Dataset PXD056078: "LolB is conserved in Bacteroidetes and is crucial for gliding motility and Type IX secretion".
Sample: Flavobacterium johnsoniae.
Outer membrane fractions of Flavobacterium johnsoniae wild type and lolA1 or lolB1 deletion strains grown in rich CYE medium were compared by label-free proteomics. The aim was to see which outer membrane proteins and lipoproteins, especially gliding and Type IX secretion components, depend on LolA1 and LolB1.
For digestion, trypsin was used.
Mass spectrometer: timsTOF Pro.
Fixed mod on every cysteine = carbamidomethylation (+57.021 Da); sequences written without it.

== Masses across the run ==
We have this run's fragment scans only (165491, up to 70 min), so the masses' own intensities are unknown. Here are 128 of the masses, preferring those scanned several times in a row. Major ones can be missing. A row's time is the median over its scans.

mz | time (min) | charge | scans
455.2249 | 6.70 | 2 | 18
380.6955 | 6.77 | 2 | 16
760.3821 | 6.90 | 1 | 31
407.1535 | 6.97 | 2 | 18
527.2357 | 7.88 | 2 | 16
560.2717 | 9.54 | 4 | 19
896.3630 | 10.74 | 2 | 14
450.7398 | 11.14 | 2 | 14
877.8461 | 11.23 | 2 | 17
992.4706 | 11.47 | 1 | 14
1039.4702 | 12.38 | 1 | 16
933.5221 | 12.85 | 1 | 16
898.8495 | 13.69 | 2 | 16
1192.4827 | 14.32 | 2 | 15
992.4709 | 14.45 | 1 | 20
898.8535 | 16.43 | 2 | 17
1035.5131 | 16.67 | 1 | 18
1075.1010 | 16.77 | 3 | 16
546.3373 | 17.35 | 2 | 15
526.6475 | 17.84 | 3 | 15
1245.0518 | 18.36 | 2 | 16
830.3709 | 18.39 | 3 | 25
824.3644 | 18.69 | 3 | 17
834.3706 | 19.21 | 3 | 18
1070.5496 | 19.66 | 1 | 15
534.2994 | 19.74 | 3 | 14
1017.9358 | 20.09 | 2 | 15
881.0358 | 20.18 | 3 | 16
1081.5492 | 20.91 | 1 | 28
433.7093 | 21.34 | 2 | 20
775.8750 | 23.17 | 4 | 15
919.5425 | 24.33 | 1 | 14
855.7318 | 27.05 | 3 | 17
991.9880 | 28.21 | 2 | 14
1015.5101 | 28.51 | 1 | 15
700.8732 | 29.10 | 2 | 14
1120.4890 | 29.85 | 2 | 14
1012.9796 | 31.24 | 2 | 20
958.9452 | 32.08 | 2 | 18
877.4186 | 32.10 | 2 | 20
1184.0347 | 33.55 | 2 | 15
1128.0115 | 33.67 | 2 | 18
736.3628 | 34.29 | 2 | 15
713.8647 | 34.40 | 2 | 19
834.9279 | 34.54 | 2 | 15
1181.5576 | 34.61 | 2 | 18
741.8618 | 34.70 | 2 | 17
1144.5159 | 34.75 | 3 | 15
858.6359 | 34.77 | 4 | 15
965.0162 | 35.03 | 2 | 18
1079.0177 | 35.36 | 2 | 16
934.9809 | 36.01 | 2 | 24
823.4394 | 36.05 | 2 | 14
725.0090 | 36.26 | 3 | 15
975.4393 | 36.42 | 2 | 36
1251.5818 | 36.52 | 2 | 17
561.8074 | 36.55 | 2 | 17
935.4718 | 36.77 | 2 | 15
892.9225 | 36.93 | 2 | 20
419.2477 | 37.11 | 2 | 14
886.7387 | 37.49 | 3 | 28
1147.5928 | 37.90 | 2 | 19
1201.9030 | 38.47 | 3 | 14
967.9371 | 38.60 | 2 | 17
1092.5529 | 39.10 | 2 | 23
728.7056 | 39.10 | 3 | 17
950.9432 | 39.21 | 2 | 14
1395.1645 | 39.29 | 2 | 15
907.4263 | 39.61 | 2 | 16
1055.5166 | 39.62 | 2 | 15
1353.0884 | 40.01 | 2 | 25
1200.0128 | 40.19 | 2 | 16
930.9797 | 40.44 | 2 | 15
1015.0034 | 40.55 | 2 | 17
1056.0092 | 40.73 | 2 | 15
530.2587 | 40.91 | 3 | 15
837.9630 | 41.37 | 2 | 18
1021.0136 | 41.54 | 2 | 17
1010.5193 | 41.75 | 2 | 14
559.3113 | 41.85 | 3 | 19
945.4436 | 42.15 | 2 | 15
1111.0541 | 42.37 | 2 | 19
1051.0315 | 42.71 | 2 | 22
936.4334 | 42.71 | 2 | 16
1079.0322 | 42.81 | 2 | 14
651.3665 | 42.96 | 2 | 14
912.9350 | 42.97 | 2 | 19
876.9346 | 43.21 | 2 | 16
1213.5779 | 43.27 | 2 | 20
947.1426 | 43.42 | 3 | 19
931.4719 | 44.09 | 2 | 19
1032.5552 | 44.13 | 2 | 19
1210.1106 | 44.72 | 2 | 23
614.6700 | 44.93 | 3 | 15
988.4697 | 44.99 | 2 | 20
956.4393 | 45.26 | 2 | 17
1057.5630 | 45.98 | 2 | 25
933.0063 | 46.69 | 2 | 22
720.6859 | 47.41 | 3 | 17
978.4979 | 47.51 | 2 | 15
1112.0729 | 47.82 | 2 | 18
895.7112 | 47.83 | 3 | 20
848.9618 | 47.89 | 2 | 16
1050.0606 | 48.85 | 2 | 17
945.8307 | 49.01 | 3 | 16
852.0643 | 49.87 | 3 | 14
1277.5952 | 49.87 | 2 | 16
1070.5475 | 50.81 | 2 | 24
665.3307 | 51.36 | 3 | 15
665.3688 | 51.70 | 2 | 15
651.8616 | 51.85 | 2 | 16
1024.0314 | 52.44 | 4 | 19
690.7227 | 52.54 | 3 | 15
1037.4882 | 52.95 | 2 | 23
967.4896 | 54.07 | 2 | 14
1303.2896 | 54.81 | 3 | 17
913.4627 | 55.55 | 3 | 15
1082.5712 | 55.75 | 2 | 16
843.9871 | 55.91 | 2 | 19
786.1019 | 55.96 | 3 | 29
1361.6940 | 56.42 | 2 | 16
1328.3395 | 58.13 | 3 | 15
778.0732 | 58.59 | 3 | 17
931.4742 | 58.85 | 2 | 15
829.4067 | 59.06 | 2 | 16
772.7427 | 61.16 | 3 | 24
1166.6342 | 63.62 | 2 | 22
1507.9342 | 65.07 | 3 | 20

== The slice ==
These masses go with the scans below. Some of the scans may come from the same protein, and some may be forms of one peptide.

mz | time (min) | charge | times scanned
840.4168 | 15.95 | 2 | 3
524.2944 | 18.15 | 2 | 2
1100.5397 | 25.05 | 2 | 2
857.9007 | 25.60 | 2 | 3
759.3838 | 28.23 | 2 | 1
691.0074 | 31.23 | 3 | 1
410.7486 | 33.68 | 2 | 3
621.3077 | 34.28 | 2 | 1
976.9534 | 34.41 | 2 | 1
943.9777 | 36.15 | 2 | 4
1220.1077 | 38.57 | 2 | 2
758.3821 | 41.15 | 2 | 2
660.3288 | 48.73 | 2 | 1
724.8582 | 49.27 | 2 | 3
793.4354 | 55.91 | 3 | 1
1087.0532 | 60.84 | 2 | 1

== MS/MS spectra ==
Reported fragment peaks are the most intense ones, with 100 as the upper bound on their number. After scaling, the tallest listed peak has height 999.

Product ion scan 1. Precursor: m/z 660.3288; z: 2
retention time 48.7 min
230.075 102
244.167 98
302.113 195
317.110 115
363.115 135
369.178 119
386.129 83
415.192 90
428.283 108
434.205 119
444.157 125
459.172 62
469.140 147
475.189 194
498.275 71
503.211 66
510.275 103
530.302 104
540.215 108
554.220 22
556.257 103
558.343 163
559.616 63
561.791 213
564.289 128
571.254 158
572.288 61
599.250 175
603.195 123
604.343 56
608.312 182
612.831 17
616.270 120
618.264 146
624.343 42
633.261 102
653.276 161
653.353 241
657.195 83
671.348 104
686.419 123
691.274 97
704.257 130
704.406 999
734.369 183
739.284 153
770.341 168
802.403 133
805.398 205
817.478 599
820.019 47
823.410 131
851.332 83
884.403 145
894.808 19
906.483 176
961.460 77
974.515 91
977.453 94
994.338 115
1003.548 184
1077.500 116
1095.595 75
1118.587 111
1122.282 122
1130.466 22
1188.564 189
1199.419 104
Possible identities:
- SNDWLFEIAPK, 0.90
Protein: Transport permease protein (Fjoh_0327, A5FN61)
Matched peaks:
244.17: y2
428.28: y4
704.41: y6
817.48: y7
1003.55: y8
1118.59: y9
317.11: b3
616.27: b5
608.31: y10-NH3^2
599.25: b5-NH3

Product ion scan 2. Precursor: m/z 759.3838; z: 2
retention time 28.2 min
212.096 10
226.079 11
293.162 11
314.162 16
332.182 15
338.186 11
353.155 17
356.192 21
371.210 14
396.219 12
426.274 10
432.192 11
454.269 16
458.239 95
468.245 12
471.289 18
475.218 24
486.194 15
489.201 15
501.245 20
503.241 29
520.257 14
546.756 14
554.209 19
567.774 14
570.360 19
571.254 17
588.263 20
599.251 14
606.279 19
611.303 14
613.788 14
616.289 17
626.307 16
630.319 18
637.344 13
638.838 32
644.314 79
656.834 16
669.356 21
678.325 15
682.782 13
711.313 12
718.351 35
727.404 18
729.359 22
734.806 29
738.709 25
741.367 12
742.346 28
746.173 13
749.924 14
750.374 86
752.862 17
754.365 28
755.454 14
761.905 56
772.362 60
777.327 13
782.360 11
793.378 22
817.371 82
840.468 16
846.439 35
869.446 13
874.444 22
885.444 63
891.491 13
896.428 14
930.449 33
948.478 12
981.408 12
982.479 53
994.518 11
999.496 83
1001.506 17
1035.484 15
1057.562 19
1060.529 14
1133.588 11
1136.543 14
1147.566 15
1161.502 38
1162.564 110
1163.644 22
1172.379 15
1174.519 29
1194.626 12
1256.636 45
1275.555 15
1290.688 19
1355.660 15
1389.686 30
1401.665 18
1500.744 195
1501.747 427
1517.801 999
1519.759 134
Possible identities:
- QNIYNIQWSHSK, 0.99
Protein: Organic solvent tolerance protein OstA-like protein (Fjoh_4586, A5FB33)
Matched peaks:
371.21: y3
458.24: y4
644.31: y5
772.36: y6
885.44: y7
999.50: y8
1162.56: y9
1389.69: y11
356.19: b3
874.44: b7
1060.53: b8
1147.57: b9
626.31: y5-H2O
754.37: y6-H2O
982.48: y8-NH3
226.08: b2-NH3
338.19: b3-H2O
501.25: b4-H2O
729.36: b6-NH3
750.37: p-H2O^2

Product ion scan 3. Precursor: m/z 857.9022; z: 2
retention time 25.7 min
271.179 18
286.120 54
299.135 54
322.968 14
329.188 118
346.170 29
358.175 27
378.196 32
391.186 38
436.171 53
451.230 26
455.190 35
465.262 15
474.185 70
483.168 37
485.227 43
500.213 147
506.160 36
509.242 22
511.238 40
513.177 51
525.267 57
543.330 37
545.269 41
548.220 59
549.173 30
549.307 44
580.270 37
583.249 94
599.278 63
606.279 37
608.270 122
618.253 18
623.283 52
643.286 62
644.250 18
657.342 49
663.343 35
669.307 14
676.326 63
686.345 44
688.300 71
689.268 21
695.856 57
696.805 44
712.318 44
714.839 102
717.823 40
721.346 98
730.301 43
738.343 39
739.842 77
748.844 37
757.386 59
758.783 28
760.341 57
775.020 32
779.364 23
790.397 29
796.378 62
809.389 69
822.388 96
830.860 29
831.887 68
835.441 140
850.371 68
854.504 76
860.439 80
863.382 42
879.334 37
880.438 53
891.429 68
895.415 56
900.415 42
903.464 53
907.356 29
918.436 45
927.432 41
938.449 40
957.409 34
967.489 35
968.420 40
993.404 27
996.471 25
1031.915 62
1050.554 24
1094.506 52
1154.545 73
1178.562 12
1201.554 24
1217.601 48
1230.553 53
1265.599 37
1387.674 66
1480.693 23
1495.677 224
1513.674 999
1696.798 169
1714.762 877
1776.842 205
Possible identities:
- SNPNSTFSASVNMGSSK, 0.90
Protein: Organic solvent tolerance protein OstA-like protein (Fjoh_4586, A5FB33)
Matched peaks:
378.20: y4
509.24: y5
623.28: y6
809.39: y8
1513.67: y15
299.14: b3
500.21: b5
863.38: y9-NH3
599.28: y12-H2O^2
643.29: y13-NH3^2
1495.68: y15-H2O
748.84: y15-NH3^2
583.25: b6-H2O
730.30: b7-H2O

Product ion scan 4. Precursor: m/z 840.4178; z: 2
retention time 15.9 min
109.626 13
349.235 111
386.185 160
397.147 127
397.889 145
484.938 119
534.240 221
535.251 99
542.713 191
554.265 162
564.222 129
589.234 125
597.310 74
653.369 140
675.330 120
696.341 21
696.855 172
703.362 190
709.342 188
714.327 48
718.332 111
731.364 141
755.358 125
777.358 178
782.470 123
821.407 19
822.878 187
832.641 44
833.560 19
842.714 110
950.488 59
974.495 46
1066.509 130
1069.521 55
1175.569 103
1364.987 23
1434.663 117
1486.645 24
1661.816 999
Possible identities: unassigned

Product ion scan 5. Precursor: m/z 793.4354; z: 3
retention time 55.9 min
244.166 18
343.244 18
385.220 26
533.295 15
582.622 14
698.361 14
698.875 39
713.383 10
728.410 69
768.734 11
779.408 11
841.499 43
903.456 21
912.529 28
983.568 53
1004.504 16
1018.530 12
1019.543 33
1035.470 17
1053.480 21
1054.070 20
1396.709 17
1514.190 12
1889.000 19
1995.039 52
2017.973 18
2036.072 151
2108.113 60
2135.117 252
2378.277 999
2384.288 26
Possible identities: no reliable match

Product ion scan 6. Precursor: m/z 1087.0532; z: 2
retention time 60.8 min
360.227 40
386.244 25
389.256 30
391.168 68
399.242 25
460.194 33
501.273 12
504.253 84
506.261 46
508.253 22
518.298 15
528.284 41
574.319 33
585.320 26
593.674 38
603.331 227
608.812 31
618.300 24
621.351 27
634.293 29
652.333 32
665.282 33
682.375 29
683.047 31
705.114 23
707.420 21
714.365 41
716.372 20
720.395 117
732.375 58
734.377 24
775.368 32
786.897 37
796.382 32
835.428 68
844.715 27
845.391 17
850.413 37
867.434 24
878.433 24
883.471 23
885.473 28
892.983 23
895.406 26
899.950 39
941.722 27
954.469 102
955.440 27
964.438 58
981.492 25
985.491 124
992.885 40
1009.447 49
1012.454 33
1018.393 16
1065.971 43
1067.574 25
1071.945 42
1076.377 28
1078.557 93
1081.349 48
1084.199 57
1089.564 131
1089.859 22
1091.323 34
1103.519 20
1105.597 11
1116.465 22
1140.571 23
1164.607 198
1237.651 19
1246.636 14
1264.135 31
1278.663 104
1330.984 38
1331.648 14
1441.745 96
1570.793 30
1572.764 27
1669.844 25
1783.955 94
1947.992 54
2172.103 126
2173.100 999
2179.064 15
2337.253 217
Possible identities:
- FGWLVEYNPLAYTIETTR, 0.90
Protein: Transport permease protein (Fjoh_0327, A5FN61)
Matched peaks:
506.26: y4
720.40: y6
1067.57: y9
1164.61: y10
1278.66: y11
1441.75: y12
1570.79: y13
1669.84: y14
835.43: y14^2
504.25: b4
603.33: b5
732.38: b6
883.47: y15-NH3^2
585.32: b5-H2O
714.37: b6-H2O
1078.56: p-NH3^2
2173.10: p
399.24: WLV internal
528.28: WLVE internal

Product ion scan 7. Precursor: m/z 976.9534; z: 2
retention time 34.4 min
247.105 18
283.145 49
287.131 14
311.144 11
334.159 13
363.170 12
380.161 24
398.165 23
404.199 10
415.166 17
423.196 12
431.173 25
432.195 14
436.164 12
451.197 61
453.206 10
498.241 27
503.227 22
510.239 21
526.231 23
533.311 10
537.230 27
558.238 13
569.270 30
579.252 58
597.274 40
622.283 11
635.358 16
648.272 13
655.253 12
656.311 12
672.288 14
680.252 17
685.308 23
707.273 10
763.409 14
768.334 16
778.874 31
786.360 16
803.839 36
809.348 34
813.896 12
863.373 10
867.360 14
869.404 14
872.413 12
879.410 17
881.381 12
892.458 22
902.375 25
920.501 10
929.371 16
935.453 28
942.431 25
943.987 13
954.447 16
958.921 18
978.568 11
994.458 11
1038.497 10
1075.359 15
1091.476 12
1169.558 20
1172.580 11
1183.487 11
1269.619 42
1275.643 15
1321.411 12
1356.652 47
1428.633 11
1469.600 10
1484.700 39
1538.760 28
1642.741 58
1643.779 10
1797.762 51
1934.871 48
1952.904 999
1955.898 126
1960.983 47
Possible identities:
- YFSAGASTNYQETWVTK, 0.99
Protein: Organic solvent tolerance protein OstA-like protein (Fjoh_4586, A5FB33)
Matched peaks:
533.31: y4
763.41: y6
1269.62: y10
1356.65: y11
1484.70: y13
1642.74: y15
311.14: b2
398.17: b3
526.23: b5
597.27: b6
380.16: b3-H2O
451.20: b4-H2O
579.25: b6-H2O
881.38: b9-H2O
283.15: a2
498.24: a5
1952.90: p

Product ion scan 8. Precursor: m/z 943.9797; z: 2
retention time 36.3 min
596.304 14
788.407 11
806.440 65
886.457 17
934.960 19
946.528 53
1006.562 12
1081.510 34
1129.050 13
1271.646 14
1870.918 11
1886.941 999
Possible identities:
- DAQIGMQHSIPISTNFK, 0.90
Protein: Organic solvent tolerance protein OstA-like protein (Fjoh_4586, A5FB33)
Matched peaks:
596.30: y5
806.44: y7
1006.56: y9
886.46: y16^2
1081.51: b10
1886.94: p

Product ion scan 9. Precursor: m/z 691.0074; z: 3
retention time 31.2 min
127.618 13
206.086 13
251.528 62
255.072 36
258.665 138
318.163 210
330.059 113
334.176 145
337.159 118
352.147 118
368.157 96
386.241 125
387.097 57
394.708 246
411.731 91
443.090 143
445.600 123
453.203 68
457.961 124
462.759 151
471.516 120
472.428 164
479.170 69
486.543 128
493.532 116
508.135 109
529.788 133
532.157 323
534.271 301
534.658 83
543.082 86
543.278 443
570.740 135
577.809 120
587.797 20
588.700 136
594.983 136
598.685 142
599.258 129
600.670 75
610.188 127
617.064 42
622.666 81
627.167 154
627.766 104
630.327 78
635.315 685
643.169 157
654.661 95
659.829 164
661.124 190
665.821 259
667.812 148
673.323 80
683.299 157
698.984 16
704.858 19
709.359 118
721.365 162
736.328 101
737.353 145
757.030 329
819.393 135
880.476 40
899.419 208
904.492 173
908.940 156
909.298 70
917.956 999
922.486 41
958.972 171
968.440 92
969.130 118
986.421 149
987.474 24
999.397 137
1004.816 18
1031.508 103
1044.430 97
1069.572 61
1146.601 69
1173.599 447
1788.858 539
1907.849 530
Possible identities:
- HVMRPSITYSYTPSFER, 0.90
Protein: Organic solvent tolerance protein OstA-like protein (Fjoh_4586, A5FB33)
Matched peaks:
635.32: y5
318.16: y5^2
899.42: y7
917.96: y15^2
922.49: b8
543.28: b9^2
968.44: y8-H2O
673.32: y11-H2O^2
908.94: y15-H2O^2
958.97: y16-NH3^2
904.49: b8-H2O
534.27: b9-H2O^2
659.83: b11-NH3^2
352.15: TYS internal

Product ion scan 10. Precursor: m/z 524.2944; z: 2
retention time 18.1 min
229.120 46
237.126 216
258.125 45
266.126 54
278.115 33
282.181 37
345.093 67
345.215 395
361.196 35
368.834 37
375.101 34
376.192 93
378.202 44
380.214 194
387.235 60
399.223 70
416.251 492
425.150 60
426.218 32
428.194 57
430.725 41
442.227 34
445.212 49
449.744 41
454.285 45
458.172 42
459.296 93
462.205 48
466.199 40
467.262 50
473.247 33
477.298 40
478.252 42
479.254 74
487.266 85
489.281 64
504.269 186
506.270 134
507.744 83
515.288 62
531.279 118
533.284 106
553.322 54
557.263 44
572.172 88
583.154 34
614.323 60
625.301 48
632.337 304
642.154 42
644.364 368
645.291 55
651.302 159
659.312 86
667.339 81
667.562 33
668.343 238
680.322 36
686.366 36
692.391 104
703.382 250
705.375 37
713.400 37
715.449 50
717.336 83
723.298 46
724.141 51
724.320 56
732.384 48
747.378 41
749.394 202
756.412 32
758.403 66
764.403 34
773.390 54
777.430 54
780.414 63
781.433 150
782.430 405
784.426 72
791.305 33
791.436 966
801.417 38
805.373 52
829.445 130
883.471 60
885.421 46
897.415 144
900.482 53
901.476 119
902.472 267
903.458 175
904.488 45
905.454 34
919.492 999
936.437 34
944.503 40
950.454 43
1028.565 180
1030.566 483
Possible identities:
- KQFLDAPTK, 0.99
Protein: Organic solvent tolerance protein OstA-like protein (Fjoh_4586, A5FB33)
Matched peaks:
345.22: y3
416.25: y4
531.28: y5
644.36: y6
791.44: y7
919.49: y8
632.34: b5
703.38: b6
901.48: b8
399.22: y4-NH3
902.47: y8-NH3
614.32: b5-H2O
782.43: b7-H2O
883.47: b8-H2O
515.29: p-H2O^2
229.12: LD internal

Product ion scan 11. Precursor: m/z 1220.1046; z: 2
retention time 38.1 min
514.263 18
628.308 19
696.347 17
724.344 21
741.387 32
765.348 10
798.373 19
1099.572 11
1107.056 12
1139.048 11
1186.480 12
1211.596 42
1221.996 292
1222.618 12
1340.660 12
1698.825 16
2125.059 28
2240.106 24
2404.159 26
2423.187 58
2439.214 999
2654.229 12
Possible identities:
- SINQANIGSNLNNTLSSSISYNK, 0.60
Protein: Organic solvent tolerance protein OstA-like protein (Fjoh_4586, A5FB33), if the peptide is right
Matched peaks:
1099.57: y10
1698.83: y16
2125.06: y20
514.26: b5
628.31: b6
741.39: b7
1340.66: b13
1211.60: p-NH3^2
2439.21: p

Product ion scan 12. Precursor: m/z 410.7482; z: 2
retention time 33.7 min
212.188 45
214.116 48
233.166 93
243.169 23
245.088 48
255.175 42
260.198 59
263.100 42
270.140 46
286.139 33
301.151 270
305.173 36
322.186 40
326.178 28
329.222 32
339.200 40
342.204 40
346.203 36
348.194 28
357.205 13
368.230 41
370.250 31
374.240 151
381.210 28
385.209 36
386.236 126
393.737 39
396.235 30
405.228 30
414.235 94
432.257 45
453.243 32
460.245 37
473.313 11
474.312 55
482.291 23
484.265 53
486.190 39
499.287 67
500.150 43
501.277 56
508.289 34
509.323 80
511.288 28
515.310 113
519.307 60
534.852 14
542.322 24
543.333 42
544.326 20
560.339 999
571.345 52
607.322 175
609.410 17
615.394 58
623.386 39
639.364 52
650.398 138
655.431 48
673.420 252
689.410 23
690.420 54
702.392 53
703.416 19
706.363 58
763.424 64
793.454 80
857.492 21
Possible identities:
- FLSVNLK, 0.80
Protein: Transport permease protein (Fjoh_0327, A5FN61), if the peptide is right
Matched peaks:
260.20: y2
374.24: y3
473.31: y4
560.34: y5
673.42: y6
348.19: b3
243.17: y2-NH3
542.32: y5-H2O
233.17: a2
301.15: SVN internal
414.24: LSVN internal

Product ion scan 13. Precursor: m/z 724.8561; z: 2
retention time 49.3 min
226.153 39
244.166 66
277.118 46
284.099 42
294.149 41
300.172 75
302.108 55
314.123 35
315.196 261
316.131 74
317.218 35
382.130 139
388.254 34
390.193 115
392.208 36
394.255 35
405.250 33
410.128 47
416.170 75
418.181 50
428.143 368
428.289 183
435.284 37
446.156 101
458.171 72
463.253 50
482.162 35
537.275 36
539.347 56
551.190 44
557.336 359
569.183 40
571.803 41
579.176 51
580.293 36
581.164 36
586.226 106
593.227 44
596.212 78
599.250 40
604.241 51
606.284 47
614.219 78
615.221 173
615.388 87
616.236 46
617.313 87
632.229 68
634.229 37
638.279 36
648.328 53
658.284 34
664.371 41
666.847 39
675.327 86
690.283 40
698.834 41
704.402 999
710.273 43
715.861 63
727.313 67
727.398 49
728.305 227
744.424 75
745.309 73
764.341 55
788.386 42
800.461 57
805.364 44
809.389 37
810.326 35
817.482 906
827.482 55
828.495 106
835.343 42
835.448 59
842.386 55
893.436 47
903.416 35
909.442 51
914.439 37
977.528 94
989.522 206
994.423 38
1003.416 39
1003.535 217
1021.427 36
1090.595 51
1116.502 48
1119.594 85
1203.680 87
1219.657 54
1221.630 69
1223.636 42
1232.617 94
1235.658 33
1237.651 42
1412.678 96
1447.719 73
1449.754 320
Compared with scan 1, the neutral mass is about 129.05 Da heavier. Shared peaks include that scan's y2, y4, y6 and y7. Shifted by that mass: that scan's b3 to 446.16 (b4 here), b5 to 745.31 (b6 here).
Possible identities:
- ESNDWLFEIAPK, 0.99
Protein: Transport permease protein (Fjoh_0327, A5FN61)
Matched peaks:
244.17: y2
428.29: y4
557.34: y5
704.40: y6
817.48: y7
1232.62: y10
446.16: b4
632.23: b5
745.31: b6
1021.43: b8
226.15: y2-H2O
800.46: y7-NH3
428.14: b4-H2O
614.22: b5-H2O
727.31: b6-H2O
1003.42: b8-H2O
1116.50: b9-H2O
604.24: a5
715.86: p-H2O^2

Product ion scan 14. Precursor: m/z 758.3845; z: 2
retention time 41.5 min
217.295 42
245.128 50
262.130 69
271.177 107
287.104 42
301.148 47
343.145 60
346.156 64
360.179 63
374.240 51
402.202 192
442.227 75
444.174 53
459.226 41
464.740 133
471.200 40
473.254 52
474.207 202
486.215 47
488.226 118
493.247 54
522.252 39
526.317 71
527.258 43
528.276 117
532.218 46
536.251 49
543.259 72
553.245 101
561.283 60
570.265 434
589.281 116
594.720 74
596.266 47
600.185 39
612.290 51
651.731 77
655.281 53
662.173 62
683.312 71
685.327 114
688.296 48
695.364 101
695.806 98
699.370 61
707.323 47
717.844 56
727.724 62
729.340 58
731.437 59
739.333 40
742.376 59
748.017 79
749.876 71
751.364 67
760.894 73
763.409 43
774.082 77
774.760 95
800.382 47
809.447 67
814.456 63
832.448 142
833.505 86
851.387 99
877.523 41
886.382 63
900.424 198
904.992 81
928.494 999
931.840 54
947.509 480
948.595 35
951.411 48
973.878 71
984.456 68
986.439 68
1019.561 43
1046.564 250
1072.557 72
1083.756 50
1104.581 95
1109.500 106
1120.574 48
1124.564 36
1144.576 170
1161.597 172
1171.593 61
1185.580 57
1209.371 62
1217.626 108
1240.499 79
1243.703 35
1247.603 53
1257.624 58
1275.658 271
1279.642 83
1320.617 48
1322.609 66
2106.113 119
Possible identities:
- SNVTWPAWAEVQK, 0.90
Protein: Protein translocase subunit SecE (secE, A0A1B2TWB3)
Matched peaks:
374.24: y3
928.49: y8
464.74: y8^2
301.15: b3
402.20: b4
685.33: b6
742.38: y6-H2O
570.27: b5-H2O
739.33: b7-NH3
749.88: p-NH3^2

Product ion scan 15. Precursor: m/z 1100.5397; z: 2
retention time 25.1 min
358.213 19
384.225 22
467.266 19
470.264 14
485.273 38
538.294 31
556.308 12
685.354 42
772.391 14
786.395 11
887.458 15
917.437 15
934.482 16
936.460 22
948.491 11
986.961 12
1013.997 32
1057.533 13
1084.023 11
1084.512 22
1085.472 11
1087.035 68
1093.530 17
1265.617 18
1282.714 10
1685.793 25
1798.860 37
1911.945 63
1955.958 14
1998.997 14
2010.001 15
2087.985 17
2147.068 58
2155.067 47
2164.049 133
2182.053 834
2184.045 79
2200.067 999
Possible identities: unidentified

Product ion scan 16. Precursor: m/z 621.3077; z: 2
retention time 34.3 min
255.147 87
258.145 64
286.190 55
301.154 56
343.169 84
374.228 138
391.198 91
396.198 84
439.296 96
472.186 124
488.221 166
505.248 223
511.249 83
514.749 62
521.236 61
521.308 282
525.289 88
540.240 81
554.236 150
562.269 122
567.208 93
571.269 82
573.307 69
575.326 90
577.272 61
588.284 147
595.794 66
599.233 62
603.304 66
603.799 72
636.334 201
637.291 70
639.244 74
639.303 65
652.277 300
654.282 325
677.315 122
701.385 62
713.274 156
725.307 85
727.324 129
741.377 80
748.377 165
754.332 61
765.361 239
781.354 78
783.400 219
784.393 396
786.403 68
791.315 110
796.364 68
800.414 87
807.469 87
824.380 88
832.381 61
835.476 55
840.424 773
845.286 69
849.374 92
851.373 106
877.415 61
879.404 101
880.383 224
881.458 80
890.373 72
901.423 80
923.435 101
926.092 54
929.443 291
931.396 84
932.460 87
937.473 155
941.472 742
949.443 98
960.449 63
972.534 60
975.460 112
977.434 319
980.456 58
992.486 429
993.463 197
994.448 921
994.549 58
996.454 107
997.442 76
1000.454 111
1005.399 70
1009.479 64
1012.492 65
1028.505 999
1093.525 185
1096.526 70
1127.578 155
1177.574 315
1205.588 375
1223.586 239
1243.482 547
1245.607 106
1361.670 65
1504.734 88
Possible identities:
- GGVSTGFDFVQK, 0.99
Protein: Organic solvent tolerance protein OstA-like protein (Fjoh_4586, A5FB33)
Matched peaks:
521.31: y4
636.33: y5
783.40: y6
840.42: y7
941.47: y8
1028.51: y9
1127.58: y10
301.15: b4
258.15: y2-NH3
949.44: b10-H2O

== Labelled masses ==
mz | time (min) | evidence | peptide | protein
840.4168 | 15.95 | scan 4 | unassigned | -
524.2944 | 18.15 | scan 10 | KQFLDAPTK | Organic solvent tolerance protein OstA-like protein (A5FB33)
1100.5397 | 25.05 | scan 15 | unassigned | -
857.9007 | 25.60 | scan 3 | SNPNSTFSASVNMGSSK | Organic solvent tolerance protein OstA-like protein (A5FB33)
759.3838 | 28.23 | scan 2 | QNIYNIQWSHSK | Organic solvent tolerance protein OstA-like protein (A5FB33)
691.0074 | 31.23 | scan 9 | HVMRPSITYSYTPSFER | Organic solvent tolerance protein OstA-like protein (A5FB33)
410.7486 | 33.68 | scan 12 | FLSVNLK (uncertain) | Transport permease protein (A5FN61), if the peptide is right
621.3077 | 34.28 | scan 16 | GGVSTGFDFVQK | Organic solvent tolerance protein OstA-like protein (A5FB33)
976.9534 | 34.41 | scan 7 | YFSAGASTNYQETWVTK | Organic solvent tolerance protein OstA-like protein (A5FB33)
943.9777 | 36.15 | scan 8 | DAQIGMQHSIPISTNFK | Organic solvent tolerance protein OstA-like protein (A5FB33)
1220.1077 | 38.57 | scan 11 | SINQANIGSNLNNTLSSSISYNK (uncertain) | Organic solvent tolerance protein OstA-like protein (A5FB33), if the peptide is right
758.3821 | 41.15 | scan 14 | SNVTWPAWAEVQK | secE
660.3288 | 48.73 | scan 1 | SNDWLFEIAPK | Transport permease protein (A5FN61)
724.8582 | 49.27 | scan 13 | ESNDWLFEIAPK | Transport permease protein (A5FN61)
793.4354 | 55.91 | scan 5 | unassigned | -
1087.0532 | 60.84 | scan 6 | FGWLVEYNPLAYTIETTR | Transport permease protein (A5FN61)

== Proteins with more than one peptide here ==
- Scans 1, 6 and 13: 3 peptides of Transport permease protein (Fjoh_0327, A5FN61). These scans cover residues 6-17 and 228-245 of its 288 residues. Scan 12 may belong here too.
- Scans 2, 3, 7, 8, 9, 10 and 16: 7 peptides of Organic solvent tolerance protein OstA-like protein (Fjoh_4586, A5FB33). These scans cover residues 99-107, 365-376, 380-396, 506-522, 526-542, 596-612 and 856-867 of its 922 residues. Scan 11 may belong here too.